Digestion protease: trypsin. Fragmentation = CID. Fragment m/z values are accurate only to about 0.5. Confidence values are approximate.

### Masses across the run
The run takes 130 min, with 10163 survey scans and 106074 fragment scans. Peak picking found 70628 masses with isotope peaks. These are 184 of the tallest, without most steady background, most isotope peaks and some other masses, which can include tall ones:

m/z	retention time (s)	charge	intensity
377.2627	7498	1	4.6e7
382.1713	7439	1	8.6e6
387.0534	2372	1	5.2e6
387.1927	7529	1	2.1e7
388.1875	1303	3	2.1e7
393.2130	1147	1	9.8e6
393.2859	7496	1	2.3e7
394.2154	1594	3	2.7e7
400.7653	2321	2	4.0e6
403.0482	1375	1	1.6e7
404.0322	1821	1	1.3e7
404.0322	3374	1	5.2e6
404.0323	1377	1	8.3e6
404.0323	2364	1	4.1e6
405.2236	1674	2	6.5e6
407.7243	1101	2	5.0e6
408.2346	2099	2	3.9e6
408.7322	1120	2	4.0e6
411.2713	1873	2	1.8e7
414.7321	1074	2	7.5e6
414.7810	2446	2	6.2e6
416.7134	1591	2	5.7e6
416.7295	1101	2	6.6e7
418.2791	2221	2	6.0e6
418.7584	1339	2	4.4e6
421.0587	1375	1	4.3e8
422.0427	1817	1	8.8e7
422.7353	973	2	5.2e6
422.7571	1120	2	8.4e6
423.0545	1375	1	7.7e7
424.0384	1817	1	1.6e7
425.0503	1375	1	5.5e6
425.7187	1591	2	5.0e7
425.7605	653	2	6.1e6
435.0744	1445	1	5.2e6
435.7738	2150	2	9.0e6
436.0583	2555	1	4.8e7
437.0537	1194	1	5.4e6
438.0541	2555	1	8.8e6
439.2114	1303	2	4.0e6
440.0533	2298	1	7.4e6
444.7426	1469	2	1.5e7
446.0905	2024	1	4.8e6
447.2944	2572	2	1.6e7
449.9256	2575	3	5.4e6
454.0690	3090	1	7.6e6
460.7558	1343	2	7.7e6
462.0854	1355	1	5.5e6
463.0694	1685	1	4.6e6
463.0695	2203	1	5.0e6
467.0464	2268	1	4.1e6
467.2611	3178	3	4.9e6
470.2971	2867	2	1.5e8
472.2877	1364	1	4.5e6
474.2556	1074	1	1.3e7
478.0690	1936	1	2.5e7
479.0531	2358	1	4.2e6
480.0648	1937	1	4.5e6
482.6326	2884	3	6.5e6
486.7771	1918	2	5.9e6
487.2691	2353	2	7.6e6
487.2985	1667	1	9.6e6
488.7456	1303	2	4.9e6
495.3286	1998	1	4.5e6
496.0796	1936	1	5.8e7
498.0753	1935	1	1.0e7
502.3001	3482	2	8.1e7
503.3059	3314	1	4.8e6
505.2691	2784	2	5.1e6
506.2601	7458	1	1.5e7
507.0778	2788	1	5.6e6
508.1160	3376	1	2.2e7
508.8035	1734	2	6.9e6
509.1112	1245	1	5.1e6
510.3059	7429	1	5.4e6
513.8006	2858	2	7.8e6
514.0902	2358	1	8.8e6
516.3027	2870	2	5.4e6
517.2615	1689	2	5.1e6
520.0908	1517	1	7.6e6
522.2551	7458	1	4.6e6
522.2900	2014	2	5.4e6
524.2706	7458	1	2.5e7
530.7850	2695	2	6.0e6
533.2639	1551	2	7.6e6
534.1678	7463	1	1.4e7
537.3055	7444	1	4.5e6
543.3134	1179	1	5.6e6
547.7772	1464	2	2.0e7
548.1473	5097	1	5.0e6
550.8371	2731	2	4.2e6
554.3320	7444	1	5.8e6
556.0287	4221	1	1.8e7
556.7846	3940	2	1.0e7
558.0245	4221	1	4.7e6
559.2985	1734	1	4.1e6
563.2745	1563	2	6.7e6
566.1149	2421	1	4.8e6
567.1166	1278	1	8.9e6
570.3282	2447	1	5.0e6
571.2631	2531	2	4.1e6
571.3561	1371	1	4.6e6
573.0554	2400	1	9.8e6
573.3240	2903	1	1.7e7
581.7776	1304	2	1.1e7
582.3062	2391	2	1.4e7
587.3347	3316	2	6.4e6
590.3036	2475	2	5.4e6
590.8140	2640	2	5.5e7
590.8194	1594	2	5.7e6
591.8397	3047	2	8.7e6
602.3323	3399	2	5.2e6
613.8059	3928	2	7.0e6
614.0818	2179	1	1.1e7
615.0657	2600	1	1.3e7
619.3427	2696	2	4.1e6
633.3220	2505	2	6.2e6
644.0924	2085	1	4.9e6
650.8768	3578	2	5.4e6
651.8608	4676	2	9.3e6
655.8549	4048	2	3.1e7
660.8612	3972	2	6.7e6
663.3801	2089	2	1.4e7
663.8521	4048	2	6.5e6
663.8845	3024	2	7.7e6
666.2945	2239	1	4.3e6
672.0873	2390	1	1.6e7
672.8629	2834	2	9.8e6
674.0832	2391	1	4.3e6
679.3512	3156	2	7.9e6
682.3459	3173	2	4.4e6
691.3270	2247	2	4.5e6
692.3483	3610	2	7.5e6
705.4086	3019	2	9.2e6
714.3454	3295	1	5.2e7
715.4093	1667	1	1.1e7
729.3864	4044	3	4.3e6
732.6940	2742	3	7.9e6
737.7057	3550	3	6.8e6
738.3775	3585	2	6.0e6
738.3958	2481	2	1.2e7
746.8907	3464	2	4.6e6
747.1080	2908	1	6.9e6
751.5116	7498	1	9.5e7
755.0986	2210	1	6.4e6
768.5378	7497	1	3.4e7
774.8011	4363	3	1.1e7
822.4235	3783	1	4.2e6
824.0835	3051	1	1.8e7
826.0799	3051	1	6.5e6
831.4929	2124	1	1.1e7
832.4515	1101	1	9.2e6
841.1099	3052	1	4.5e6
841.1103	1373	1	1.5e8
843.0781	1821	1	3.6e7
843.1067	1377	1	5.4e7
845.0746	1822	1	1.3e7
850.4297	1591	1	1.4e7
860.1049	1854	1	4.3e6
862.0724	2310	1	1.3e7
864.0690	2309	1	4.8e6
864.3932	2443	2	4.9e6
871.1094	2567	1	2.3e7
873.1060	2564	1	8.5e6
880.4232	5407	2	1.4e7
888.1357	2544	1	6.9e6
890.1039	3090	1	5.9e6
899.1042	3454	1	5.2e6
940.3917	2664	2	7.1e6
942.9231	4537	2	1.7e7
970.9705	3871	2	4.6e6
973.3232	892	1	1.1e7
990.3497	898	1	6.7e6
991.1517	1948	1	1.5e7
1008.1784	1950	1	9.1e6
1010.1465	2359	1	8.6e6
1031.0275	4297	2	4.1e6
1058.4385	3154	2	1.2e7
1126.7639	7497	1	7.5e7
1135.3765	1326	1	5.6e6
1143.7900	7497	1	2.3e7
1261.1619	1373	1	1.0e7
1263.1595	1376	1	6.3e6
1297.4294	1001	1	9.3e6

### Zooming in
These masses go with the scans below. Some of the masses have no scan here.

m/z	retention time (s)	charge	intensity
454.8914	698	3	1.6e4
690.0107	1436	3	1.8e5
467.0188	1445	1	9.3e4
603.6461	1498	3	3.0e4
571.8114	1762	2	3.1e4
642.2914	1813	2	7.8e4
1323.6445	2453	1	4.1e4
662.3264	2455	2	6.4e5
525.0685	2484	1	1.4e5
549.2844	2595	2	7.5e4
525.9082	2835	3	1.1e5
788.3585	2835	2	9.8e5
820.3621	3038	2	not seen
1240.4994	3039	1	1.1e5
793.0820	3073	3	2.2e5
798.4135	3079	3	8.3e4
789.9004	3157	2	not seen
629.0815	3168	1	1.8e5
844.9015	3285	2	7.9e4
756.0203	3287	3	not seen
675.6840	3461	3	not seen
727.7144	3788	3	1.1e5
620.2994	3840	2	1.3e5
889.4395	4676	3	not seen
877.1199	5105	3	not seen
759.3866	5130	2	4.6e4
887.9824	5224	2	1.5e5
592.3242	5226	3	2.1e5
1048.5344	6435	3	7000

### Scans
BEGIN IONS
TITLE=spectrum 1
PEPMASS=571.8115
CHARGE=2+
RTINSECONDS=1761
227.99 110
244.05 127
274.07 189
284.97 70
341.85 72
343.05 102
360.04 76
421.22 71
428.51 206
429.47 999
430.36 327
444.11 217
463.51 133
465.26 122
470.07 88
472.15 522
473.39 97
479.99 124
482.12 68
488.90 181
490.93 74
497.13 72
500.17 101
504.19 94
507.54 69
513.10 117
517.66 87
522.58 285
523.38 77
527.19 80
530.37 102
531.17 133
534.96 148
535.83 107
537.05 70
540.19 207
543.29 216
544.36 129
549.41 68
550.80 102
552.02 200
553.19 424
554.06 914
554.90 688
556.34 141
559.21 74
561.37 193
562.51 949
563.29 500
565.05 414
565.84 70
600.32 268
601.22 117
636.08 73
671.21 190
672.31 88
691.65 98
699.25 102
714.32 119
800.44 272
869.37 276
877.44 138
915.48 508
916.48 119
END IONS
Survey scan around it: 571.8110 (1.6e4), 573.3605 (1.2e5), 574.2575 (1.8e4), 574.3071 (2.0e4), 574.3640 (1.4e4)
Assignment: VQDTVQPLSR
How sure: confident, 99%
Ion assignments: y4 (472.15); y5 (600.32); y6 (699.25); y7 (800.44); y8 (915.48); b2 (227.99); b3 (343.05); b4 (444.11); b5 (543.29); precursor-18^2 (562.51); y5 13C (601.22); y8 13C (916.48)

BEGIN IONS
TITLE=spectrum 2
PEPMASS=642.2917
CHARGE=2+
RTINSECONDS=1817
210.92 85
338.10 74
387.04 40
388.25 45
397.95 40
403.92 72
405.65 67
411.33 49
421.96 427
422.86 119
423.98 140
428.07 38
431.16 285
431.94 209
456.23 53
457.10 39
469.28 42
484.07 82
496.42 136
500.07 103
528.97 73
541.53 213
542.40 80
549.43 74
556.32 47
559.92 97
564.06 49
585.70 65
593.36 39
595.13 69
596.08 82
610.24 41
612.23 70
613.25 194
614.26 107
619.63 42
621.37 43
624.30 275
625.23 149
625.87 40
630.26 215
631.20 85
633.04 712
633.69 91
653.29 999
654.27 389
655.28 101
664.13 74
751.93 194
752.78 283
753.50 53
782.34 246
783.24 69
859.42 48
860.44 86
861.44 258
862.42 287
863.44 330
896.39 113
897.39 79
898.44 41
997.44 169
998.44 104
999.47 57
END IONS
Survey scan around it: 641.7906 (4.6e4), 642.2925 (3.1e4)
Assignment: VGETNEPSMYR selected as M+1
How sure: confident, 99%
Ion assignments: y2 (338.10); y3 (469.28); y4 (556.32); y5 (653.29); y6 (782.34); y7 (896.39); y8 (997.44); b4 (387.04); b6 (630.26); b6-18 (612.23); b6-17 (613.25); precursor-18^2 (633.04); b6 13C (631.20); y5 13C (654.27); y6 13C (783.24); y7 13C (897.39); y8 13C (998.44)

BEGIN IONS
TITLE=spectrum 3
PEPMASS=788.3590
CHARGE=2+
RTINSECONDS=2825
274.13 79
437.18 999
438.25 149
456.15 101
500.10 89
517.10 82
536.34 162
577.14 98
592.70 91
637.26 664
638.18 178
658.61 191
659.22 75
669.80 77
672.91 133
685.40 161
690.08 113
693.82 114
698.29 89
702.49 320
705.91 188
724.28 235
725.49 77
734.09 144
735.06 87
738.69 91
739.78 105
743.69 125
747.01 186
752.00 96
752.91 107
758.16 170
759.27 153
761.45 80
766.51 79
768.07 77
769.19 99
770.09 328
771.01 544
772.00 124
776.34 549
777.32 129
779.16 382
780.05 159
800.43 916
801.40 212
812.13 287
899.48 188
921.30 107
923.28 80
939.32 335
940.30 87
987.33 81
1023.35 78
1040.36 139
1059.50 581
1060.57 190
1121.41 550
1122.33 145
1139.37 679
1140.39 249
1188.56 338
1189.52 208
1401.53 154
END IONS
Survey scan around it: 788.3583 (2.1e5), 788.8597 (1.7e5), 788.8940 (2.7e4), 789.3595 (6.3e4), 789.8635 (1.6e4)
Assignment: GDSQEC[+57.0215]VYTVYVR
How sure: confident, 99%
Ion assignments: y2 (274.13); y3 (437.18); y4 (536.34); y5 (637.26); y6 (800.43); y7 (899.48); y8 (1059.50); y9 (1188.56); y11^2 (702.49); b5 (517.10); b7 (776.34); b8 (939.32); b9 (1040.36); b10 (1139.37); b12 (1401.53); b5-17 (500.10); b6-18 (659.22); b7-18 (758.16); b8-18 (921.30); b9-17 (1023.35); b10-18 (1121.41); precursor-18^2 (779.16); y3 13C (438.25); y5 13C (638.18); b7 13C (777.32); y6 13C (801.40); b8 13C (940.30); y8 13C (1060.57); b10-18 13C (1122.33); b10 13C (1140.39); y9 13C (1189.52)

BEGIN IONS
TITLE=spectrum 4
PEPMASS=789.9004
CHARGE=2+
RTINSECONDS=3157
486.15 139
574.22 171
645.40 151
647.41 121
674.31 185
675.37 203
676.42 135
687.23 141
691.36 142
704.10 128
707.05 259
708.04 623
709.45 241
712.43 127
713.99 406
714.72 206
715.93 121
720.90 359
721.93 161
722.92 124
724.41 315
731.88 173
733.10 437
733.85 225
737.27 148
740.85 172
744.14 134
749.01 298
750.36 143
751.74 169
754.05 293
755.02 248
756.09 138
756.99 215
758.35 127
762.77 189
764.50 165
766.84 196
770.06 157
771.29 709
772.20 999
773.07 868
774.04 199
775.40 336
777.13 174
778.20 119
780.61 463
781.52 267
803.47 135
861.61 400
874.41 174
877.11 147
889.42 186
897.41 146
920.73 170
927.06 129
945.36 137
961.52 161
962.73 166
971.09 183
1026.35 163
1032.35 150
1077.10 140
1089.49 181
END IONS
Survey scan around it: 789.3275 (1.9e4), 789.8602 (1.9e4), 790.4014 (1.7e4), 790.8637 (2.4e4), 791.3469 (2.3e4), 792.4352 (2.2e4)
Assignment: FLDIGASAETVQGNR selected as M+1
How sure: likely, 75%
Ion assignments: y6 (674.31); y7 (803.47); y8 (874.41); y9 (961.52); y10 (1032.35); y11 (1089.49); b8 (775.40); precursor-18^2 (780.61)

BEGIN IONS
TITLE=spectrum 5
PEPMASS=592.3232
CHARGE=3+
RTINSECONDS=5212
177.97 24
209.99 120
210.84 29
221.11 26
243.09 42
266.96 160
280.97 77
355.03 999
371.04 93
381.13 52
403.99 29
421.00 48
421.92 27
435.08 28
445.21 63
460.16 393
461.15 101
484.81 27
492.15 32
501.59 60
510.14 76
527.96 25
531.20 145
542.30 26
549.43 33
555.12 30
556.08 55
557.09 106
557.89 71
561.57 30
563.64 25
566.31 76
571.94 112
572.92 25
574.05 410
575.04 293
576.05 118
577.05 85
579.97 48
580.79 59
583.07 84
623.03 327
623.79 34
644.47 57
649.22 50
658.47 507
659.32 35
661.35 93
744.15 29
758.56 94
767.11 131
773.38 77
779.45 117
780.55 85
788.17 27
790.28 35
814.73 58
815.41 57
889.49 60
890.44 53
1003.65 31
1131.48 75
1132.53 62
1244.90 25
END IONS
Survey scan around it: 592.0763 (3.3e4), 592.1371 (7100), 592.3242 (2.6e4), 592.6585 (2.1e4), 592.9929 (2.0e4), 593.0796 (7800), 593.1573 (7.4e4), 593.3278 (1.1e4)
Assignment: [+42.0106]-M[+15.9949]SISSLLVLELAGNAAK
How sure: probable, 90%
Ion assignments: y5 (460.16); y6 (531.20); y7 (644.47); y8 (773.38); b7 (790.28); b8 (889.49); b8^2 (445.21); b10 (1131.48); b10^2 (566.31); b11^2 (623.03); b12^2 (658.47); b15^2 (779.45); b10-18^2 (557.09); y5 13C (461.15); b10 13C (1132.53)

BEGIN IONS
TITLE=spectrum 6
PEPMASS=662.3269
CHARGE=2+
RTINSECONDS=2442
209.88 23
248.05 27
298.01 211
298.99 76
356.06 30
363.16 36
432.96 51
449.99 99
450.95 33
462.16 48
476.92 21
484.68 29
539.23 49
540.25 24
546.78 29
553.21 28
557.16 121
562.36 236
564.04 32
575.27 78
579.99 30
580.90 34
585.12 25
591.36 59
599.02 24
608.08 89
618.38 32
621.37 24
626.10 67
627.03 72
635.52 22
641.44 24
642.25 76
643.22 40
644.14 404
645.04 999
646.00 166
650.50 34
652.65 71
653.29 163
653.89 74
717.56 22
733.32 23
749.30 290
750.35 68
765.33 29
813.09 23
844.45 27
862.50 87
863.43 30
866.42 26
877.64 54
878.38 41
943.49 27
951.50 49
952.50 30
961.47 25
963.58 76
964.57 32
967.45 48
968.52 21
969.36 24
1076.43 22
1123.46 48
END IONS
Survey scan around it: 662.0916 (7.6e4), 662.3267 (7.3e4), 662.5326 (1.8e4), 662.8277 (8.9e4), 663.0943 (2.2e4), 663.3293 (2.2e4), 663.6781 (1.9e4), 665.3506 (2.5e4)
Assignment: SLC[+57.0215]TISAEVDTK
How sure: confident, 99%
Ion assignments: y3 (363.16); y5 (591.36); y7 (749.30); y8 (862.50); y9 (963.58); y10^2 (562.36); b5 (575.27); b7 (733.32); b9 (961.47); b9-18 (943.49); precursor-18^2 (653.29); y7 13C (750.35); y8 13C (863.43); y9 13C (964.57)

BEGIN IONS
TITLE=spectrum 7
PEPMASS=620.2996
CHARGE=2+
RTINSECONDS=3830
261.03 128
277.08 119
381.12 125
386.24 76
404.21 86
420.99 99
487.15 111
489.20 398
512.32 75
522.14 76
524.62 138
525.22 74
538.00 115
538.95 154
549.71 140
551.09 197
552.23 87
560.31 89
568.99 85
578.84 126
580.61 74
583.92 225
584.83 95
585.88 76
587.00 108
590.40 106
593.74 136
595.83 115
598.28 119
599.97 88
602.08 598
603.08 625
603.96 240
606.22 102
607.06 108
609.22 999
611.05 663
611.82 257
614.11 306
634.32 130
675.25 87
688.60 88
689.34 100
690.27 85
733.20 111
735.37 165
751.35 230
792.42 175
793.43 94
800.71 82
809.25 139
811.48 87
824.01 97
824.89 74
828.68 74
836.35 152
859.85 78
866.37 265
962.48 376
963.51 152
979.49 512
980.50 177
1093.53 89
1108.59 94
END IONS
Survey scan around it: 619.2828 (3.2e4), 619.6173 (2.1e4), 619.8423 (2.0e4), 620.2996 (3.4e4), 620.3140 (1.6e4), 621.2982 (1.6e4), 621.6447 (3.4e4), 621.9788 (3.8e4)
Assignment: MELDSLFEQK
How sure: confident, 99%
Ion assignments: y3 (404.21); y4 (551.09); y6 (751.35); y7 (866.37); y8 (979.49); y9 (1108.59); b2 (261.03); b4 (489.20); b6 (689.34); b7 (836.35); b9 (1093.53); y3-18 (386.24); y8-17 (962.48); precursor-18^2 (611.05); y4 13C (552.23); y8-17 13C (963.51); y8 13C (980.50)

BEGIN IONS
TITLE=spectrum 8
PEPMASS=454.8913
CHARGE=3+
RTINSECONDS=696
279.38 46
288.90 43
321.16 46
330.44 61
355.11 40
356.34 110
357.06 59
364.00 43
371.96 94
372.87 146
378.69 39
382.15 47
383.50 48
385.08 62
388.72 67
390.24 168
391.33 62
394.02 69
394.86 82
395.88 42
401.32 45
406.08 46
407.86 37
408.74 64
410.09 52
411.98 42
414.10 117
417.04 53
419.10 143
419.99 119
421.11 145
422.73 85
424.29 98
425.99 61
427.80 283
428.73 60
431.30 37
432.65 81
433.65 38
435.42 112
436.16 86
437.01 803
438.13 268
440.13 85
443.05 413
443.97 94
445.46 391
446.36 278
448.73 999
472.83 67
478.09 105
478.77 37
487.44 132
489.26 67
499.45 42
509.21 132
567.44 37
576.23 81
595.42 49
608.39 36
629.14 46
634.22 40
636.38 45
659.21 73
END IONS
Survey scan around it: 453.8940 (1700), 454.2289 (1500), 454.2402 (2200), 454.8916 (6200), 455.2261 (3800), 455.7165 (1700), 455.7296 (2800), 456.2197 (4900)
Assignment: KGQESEQSVTNR
How sure: unlikely, 30%
Ion assignments: y3 (390.24); y4 (489.26); y5 (576.23); b4 (443.05); b6 (659.21); b9^2 (487.44); y3 13C (391.33); b4 13C (443.97)

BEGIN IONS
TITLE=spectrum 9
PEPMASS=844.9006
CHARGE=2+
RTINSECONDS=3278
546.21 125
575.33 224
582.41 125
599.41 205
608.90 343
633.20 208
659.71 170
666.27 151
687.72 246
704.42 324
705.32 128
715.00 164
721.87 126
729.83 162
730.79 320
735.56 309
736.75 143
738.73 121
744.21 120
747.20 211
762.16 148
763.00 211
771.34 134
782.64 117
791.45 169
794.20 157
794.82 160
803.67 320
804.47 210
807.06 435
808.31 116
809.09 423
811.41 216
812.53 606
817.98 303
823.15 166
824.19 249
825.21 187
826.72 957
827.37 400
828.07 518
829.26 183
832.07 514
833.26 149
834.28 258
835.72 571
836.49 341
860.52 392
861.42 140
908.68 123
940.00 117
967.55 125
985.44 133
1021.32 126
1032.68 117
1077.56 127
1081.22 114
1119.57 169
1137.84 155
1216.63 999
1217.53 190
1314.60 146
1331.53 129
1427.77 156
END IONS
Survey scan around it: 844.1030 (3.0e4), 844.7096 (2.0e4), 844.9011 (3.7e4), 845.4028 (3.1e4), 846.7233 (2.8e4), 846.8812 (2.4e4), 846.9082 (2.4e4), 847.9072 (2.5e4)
Assignment: VEEDPSGDGVESLISR
How sure: confident, 99%
Ion assignments: y5 (575.33); y6 (704.42); y7 (803.67); y8 (860.52); y10 (1032.68); y11 (1119.57); y12 (1216.63); y12^2 (608.90); y13 (1331.53); y14^2 (730.79); b10 (985.44); b13 (1314.60); b14 (1427.77); b8-18 (811.41); precursor-18^2 (835.72); y6 13C (705.32); y7 13C (804.47); y8 13C (861.42); y12 13C (1217.53)

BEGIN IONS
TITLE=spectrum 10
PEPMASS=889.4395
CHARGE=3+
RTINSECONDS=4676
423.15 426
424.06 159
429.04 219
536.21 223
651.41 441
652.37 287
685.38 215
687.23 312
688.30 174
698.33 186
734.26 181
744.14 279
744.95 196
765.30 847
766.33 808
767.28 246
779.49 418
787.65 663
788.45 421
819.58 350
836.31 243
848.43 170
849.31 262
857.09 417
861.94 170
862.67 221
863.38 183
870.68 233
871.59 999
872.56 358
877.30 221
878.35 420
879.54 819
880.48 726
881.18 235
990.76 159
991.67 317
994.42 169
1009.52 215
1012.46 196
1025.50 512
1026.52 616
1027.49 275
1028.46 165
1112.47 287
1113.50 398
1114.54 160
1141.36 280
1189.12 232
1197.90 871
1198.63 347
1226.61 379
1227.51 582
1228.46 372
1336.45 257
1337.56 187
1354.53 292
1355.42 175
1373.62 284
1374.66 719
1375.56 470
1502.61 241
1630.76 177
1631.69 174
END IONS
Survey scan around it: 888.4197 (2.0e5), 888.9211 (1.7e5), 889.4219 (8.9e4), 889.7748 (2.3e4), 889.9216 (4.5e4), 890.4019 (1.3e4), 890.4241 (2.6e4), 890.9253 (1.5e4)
Assignment: DHPGMIQVFLGQSGGLDVEGNELPR selected as M+1
How sure: probable, 90%
Ion assignments: y6 (685.38); y11 (1198.63); b6 (651.41); b7 (779.49); b8 (878.35); b9 (1025.50); b14^2 (734.26); b16^2 (819.58); b17^2 (877.30); b23^2 (1197.90); b22^2 or y10 (1141.36)

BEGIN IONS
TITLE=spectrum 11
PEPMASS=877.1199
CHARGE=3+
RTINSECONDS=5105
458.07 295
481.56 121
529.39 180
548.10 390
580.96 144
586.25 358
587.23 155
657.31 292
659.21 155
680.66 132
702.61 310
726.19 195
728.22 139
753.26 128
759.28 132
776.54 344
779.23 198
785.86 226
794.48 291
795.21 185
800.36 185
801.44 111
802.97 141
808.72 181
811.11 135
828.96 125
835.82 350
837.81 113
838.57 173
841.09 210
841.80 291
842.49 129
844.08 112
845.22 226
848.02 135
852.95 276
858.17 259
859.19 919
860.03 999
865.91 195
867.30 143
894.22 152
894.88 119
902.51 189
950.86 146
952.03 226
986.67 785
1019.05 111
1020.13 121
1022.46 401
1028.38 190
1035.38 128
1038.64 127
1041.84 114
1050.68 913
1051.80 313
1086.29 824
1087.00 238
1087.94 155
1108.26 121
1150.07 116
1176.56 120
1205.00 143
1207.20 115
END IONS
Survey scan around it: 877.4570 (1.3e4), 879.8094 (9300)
Assignment: SPVTTLC[+57.0215]IGQAASMGSLLLAAGAPGER selected as M+1
How sure: probable, 90%
Ion assignments: y4 (458.07); y6 (586.25); y7 (657.31); y8 (728.22); b7 (759.28); b17^2 (837.81); b20^2 (986.67); b21^2 (1022.46); b22^2 (1050.68); b23^2 (1086.29); y5 or b10^2 (529.39); y6 13C (587.23)

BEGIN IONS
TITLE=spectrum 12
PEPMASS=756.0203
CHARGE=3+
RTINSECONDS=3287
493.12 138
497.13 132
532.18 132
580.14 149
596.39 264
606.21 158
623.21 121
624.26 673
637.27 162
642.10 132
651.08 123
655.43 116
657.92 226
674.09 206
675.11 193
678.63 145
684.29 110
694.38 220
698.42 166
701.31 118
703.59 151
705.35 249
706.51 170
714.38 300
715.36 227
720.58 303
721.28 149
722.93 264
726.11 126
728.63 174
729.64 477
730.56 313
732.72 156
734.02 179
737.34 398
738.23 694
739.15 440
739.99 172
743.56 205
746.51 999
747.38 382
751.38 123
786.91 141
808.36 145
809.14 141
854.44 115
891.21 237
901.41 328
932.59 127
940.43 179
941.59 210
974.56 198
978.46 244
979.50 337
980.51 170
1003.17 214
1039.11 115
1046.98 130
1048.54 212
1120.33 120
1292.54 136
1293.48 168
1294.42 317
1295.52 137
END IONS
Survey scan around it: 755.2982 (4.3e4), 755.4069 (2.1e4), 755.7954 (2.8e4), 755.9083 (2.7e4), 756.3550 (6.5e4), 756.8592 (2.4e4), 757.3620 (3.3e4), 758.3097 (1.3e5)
Assignment: AVDVTGPDGSFVQGGAGGGGGGFGSR
How sure: probable, 90%
Ion assignments: y6 (580.14); y7 (637.27); y9 (751.38); y10 (808.36); y13^2 (497.13); y16^2 (684.29); y21^2 (891.21); y22^2 (941.59); y24^2 (1048.54); b16^2 (729.64); b18^2 (786.91); b22^2 (901.41); b23^2 (974.56); b24^2 (1003.17); b8-18 (737.34); y8 or b15^2 (694.38)

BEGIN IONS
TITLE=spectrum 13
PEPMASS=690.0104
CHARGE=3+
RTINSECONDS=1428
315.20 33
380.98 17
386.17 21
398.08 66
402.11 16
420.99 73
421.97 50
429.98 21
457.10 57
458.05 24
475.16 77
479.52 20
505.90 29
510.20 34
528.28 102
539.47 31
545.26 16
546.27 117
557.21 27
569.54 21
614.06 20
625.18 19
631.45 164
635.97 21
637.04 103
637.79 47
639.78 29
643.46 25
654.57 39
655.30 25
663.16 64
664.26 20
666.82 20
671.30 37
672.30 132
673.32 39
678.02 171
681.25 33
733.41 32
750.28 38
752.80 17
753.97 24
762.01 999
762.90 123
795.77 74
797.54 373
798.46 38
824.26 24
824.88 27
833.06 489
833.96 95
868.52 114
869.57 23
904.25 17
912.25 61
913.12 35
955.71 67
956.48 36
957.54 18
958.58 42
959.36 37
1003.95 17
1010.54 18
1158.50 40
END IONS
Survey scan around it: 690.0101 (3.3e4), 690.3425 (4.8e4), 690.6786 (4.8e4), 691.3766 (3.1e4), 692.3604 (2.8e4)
Assignment: ASSSAAAPAESKPQSEPVEPK
How sure: confident, 99%
Ion assignments: y9 (1010.54); y12^2 (678.02); y14^2 (762.01); y15^2 (797.54); y16^2 (833.06); y17^2 (868.52); y19^2 (955.71); b6 (475.16); b7 (546.27); b8 (643.46); y19-18^3 (631.45); b4-18 (315.20); b5-18 (386.17); b7-18 (528.28)

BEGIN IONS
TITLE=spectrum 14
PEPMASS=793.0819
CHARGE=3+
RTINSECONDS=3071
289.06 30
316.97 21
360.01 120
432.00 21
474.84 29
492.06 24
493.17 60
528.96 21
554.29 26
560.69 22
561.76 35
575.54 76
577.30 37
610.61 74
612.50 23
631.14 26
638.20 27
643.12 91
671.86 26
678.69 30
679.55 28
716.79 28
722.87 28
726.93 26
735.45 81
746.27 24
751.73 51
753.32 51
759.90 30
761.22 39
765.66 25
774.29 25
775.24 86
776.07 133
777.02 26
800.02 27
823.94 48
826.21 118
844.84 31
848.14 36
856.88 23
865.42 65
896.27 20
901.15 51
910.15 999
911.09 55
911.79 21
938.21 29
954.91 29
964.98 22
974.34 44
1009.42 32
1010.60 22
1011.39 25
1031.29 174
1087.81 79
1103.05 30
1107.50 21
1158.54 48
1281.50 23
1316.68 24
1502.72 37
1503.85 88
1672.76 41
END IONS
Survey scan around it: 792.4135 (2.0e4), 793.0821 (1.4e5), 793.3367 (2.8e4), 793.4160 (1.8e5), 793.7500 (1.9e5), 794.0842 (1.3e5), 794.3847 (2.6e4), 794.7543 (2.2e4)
Assignment: [+42.0106]-MDAAKPAPAPARPAGPGLYADIGK
How sure: confident, 99%
Ion assignments: y12 (1158.54); y17^2 (826.21); y19^2 (910.15); y21^2 (1009.42); y23^3 (735.45); b2 (289.06); b3 (360.01); b13 (1316.68); b15^2 (722.87); b17^2 (800.02); b21^2 (1031.29); b6-18 (638.20)

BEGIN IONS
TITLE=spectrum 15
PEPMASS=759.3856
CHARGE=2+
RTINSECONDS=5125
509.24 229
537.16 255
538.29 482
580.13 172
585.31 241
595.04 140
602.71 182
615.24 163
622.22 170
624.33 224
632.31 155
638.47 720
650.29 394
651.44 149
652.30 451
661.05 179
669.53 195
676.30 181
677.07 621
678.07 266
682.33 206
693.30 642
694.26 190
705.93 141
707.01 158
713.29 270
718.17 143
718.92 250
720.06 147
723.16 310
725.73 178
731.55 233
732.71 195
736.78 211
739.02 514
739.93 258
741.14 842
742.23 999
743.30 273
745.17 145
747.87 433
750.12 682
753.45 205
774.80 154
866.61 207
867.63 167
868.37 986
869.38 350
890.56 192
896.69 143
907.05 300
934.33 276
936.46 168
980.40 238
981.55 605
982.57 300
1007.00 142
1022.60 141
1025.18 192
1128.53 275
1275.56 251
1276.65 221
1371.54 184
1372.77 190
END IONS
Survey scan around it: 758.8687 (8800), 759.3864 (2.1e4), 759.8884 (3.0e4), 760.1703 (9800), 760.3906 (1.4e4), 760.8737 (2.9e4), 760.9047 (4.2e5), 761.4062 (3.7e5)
Assignment: LEFFIDTNPFFK
How sure: confident, 99%
Ion assignments: y4 (538.29); y5 (652.30); y6 (753.45); y7 (868.37); y8 (981.55); y9 (1128.53); y10 (1275.56); y10^2 (638.47); b4 (537.16); b5 (650.29); b8 (980.40); b11 (1371.54); b5-18 (632.31); a4 (509.24); a5 (622.22); precursor-18^2 (750.12); b5 13C (651.44); y7 13C (869.38); y8 13C (982.57); y10 13C (1276.65)

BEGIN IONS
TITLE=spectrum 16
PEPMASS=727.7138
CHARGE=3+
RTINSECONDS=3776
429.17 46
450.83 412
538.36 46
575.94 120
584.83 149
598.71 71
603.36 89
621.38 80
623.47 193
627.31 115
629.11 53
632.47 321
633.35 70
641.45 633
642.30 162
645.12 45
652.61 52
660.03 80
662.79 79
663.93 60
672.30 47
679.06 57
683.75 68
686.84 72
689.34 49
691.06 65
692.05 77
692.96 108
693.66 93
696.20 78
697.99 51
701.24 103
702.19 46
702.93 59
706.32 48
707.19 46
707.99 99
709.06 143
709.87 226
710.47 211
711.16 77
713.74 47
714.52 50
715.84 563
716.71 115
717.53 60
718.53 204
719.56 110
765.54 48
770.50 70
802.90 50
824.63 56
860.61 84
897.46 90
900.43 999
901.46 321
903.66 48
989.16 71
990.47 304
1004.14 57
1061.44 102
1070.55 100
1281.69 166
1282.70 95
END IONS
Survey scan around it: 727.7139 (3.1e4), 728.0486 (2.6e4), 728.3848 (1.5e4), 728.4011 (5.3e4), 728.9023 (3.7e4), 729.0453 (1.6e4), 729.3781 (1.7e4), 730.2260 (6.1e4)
Assignment: SVLHAAWSASTGLPAETLVDR
How sure: probable, 90%
Ion assignments: y5 (603.36); y8 (900.43); y8^2 (450.83); y10 (1070.55); y14^2 (709.06); b7 (765.54); b12^2 (584.83); b13 (1281.69); b13^2 (641.45); b18^2 (897.46); b20^2 (1004.14); b12-18^2 (575.94); b13-18^2 (632.47); y8 13C (901.46); b13 13C (1282.70)

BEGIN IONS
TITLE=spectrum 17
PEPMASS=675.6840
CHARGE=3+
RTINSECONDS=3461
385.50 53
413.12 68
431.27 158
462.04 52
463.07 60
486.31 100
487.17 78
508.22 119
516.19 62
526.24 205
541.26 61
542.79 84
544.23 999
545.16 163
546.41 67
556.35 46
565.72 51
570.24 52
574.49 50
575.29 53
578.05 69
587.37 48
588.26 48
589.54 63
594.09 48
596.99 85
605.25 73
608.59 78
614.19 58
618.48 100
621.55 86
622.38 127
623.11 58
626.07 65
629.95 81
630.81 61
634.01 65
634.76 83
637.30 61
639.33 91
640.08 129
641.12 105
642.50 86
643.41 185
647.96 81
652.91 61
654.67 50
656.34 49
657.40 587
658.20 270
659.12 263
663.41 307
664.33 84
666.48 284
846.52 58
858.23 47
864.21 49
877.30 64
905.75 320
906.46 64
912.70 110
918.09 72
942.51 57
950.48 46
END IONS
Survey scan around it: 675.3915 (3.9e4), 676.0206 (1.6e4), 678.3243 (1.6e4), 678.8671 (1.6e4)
Assignment: no peptide assigned

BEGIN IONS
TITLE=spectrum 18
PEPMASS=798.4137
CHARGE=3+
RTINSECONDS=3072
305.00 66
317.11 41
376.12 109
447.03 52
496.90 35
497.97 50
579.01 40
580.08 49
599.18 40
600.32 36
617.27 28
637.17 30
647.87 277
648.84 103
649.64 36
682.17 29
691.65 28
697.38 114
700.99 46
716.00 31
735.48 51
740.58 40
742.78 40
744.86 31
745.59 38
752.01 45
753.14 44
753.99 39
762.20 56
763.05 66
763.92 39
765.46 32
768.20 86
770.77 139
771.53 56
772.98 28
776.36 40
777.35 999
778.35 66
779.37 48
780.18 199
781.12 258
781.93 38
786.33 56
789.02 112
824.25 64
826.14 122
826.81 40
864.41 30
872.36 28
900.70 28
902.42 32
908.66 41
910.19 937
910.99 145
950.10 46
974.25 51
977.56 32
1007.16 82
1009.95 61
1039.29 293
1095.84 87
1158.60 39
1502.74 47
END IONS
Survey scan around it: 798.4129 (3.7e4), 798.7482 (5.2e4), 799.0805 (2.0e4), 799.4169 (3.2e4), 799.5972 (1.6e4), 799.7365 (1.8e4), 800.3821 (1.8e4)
Against scan 14, this peptide measures about 16.00 Da heavier. Shared peaks include that scan's y12, y17^2 and y19^2. Moved by the same mass, divided by the ion's charge: scan 14's b2 to 305.00, b3 to 376.12, b21^2 to 1039.29.
Assignment: [+42.0106]-M[+15.9949]DAAKPAPAPARPAGPGLYADIGK
How sure: confident, 99%
Ion assignments: y3 (317.11); y12 (1158.60); y16^2 (777.35); y17^2 (826.14); y19^2 (910.19); y20^2 (974.25); y22^3 (697.38); b2 (305.00); b3 (376.12); b4 (447.03); b18^2 (864.41); b21^2 (1039.29); b22^2 (1095.84); y16-18^2 (768.20); b16-17^2 or b16-18^2 (770.77)

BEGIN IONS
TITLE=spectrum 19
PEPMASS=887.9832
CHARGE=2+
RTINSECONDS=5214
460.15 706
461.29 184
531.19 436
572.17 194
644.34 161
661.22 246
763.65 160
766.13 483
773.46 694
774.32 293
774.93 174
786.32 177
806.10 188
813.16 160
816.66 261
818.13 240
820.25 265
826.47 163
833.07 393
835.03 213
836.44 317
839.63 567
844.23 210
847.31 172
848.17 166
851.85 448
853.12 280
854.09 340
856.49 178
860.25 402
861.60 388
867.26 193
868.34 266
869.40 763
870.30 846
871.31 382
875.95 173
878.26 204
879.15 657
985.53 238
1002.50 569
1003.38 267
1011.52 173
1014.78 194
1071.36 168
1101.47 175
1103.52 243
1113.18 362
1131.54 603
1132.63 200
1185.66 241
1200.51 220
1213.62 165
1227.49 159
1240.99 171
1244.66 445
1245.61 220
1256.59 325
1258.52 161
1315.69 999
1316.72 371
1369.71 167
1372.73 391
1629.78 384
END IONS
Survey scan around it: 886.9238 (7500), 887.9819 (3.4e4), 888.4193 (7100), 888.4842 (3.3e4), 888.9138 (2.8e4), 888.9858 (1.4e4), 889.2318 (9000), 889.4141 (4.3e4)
The same neutral mass as scan 5, at another charge and at about the same time. The peaks in common include that scan's b10, y5, y6, y7 and y8.
Assignment: [+42.0106]-M[+15.9949]SISSLLVLELAGNAAK
How sure: probable, 90%
Ion assignments: y5 (460.15); y6 (531.19); y7 (644.34); y8 (773.46); y10 (985.53); b9 (1002.50); b10 (1131.54); b11 (1244.66); b12 (1315.69); b13 (1372.73); a10 (1103.52); precursor-18^2 (879.15); y5 13C (461.29); y8 13C (774.32); b9 13C (1003.38); b10 13C (1132.63); b11 13C (1245.61); b12 13C (1316.72)

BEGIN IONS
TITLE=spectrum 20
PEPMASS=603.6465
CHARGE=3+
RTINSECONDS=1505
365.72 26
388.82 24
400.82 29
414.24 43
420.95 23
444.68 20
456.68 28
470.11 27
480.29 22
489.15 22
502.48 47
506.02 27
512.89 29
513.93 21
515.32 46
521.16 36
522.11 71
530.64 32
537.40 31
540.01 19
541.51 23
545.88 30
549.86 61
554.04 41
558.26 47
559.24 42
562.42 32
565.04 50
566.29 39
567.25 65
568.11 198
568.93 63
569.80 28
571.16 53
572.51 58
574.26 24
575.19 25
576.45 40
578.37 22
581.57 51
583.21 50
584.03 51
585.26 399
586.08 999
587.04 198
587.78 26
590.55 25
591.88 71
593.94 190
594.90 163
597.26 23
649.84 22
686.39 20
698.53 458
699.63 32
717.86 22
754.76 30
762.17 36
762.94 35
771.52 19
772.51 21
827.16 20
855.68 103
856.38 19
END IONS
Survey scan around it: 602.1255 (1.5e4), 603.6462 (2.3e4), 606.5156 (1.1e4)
Assignment: VGEQPPRPATTTGAAAER
How sure: confident, 98%
Ion assignments: y6 (574.26); y14^2 (698.53); y17^2 (855.68); b4 (414.24); b11^2 (568.11)

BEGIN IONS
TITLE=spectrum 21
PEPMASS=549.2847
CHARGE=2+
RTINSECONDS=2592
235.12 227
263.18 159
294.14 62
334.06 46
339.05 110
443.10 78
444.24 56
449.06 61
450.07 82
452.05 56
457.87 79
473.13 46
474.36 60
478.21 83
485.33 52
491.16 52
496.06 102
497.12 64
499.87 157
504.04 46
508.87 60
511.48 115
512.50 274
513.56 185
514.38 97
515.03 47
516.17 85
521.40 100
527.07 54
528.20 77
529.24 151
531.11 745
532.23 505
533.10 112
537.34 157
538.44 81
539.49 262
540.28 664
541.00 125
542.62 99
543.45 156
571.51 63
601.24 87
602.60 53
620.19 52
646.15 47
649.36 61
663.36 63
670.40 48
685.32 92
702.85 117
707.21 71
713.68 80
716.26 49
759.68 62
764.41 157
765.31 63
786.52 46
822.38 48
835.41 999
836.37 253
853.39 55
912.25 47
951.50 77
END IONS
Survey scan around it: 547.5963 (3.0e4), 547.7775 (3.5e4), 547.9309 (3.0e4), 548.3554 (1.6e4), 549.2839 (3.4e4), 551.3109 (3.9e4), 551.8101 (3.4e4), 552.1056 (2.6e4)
Assignment: VYADQNLFK
How sure: probable, 95%
Ion assignments: y2 (294.14); y4 (521.40); y5 (649.36); y6 (764.41); y7 (835.41); y8^2 (499.87); b2 (263.18); b3 (334.06); b8 (951.50); b7-18 (786.52); a2 (235.12); a6 (663.36); precursor-18^2 (540.28); y6 13C (765.31); y7 13C (836.37)

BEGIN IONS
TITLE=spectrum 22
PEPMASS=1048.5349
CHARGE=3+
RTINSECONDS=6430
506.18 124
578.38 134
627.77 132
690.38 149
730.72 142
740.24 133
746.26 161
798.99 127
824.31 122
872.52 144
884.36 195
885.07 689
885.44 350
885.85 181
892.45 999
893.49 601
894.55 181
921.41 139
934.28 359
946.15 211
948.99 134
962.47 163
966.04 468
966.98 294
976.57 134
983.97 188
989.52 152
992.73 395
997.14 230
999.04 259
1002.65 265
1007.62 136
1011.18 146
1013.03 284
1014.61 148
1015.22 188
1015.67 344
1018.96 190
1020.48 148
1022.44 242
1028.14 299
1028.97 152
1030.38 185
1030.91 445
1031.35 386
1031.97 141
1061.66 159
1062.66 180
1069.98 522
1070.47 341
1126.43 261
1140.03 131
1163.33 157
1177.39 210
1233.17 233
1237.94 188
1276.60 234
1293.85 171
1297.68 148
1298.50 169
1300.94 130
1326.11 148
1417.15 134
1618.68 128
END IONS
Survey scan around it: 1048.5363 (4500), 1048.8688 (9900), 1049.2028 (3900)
Assignment: YAAIFNFGDSLVDAGNLVVDGIPEYLATAK
How sure: possible, 60%
Ion assignments: y8 (892.45); y10 (1062.66); y12 (1276.60); b8 (884.36); b12 (1298.50); b17^2 (885.07); b18^2 (934.28); b19^2 (983.97); b21^2 (1069.98); b22^2 (1126.43); y8 13C (893.49)

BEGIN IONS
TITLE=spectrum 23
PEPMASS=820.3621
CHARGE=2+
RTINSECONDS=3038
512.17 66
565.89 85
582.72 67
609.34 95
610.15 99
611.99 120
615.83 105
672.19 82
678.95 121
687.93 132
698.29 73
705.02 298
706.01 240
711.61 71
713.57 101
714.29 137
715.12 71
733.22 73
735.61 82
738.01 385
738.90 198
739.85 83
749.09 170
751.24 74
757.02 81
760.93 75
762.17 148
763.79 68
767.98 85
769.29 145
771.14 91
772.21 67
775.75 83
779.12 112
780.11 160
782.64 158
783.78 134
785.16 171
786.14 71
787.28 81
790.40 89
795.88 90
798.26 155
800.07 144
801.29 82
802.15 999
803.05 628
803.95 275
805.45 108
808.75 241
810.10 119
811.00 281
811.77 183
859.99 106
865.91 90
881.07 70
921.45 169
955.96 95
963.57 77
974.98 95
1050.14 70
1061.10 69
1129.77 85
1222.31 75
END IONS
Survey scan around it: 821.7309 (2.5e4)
Assignment: LVGFDGDNDESLDDK selected as M+1
How sure: unlikely, 30%
Ion assignments: y11 (1222.31); y11^2 (611.99); precursor-18^2 (811.00)

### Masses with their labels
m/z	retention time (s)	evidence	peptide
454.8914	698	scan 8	KGQESEQSVTNR (only a guess)
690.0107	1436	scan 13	ASSSAAAPAESKPQSEPVEPK
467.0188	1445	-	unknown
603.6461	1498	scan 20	VGEQPPRPATTTGAAAER
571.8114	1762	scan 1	VQDTVQPLSR
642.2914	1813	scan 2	VGETNEPSMYR selected as M+1
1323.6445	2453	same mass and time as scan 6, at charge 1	SLC[+57.0215]TISAEVDTK
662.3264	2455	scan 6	SLC[+57.0215]TISAEVDTK
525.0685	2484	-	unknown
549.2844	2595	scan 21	VYADQNLFK
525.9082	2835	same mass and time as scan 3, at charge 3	GDSQEC[+57.0215]VYTVYVR
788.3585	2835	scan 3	GDSQEC[+57.0215]VYTVYVR
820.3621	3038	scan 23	LVGFDGDNDESLDDK selected as M+1 (only a guess)
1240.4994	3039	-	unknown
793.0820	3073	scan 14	[+42.0106]-MDAAKPAPAPARPAGPGLYADIGK
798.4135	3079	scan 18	[+42.0106]-M[+15.9949]DAAKPAPAPARPAGPGLYADIGK
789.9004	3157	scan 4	FLDIGASAETVQGNR selected as M+1 (uncertain)
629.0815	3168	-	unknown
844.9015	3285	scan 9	VEEDPSGDGVESLISR
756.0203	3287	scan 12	AVDVTGPDGSFVQGGAGGGGGGFGSR
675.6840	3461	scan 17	unknown
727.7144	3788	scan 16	SVLHAAWSASTGLPAETLVDR
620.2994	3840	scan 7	MELDSLFEQK
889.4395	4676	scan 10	DHPGMIQVFLGQSGGLDVEGNELPR selected as M+1
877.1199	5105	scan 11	SPVTTLC[+57.0215]IGQAASMGSLLLAAGAPGER selected as M+1
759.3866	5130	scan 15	LEFFIDTNPFFK
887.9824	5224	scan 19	[+42.0106]-M[+15.9949]SISSLLVLELAGNAAK
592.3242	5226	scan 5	[+42.0106]-M[+15.9949]SISSLLVLELAGNAAK
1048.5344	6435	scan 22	YAAIFNFGDSLVDAGNLVVDGIPEYLATAK (uncertain)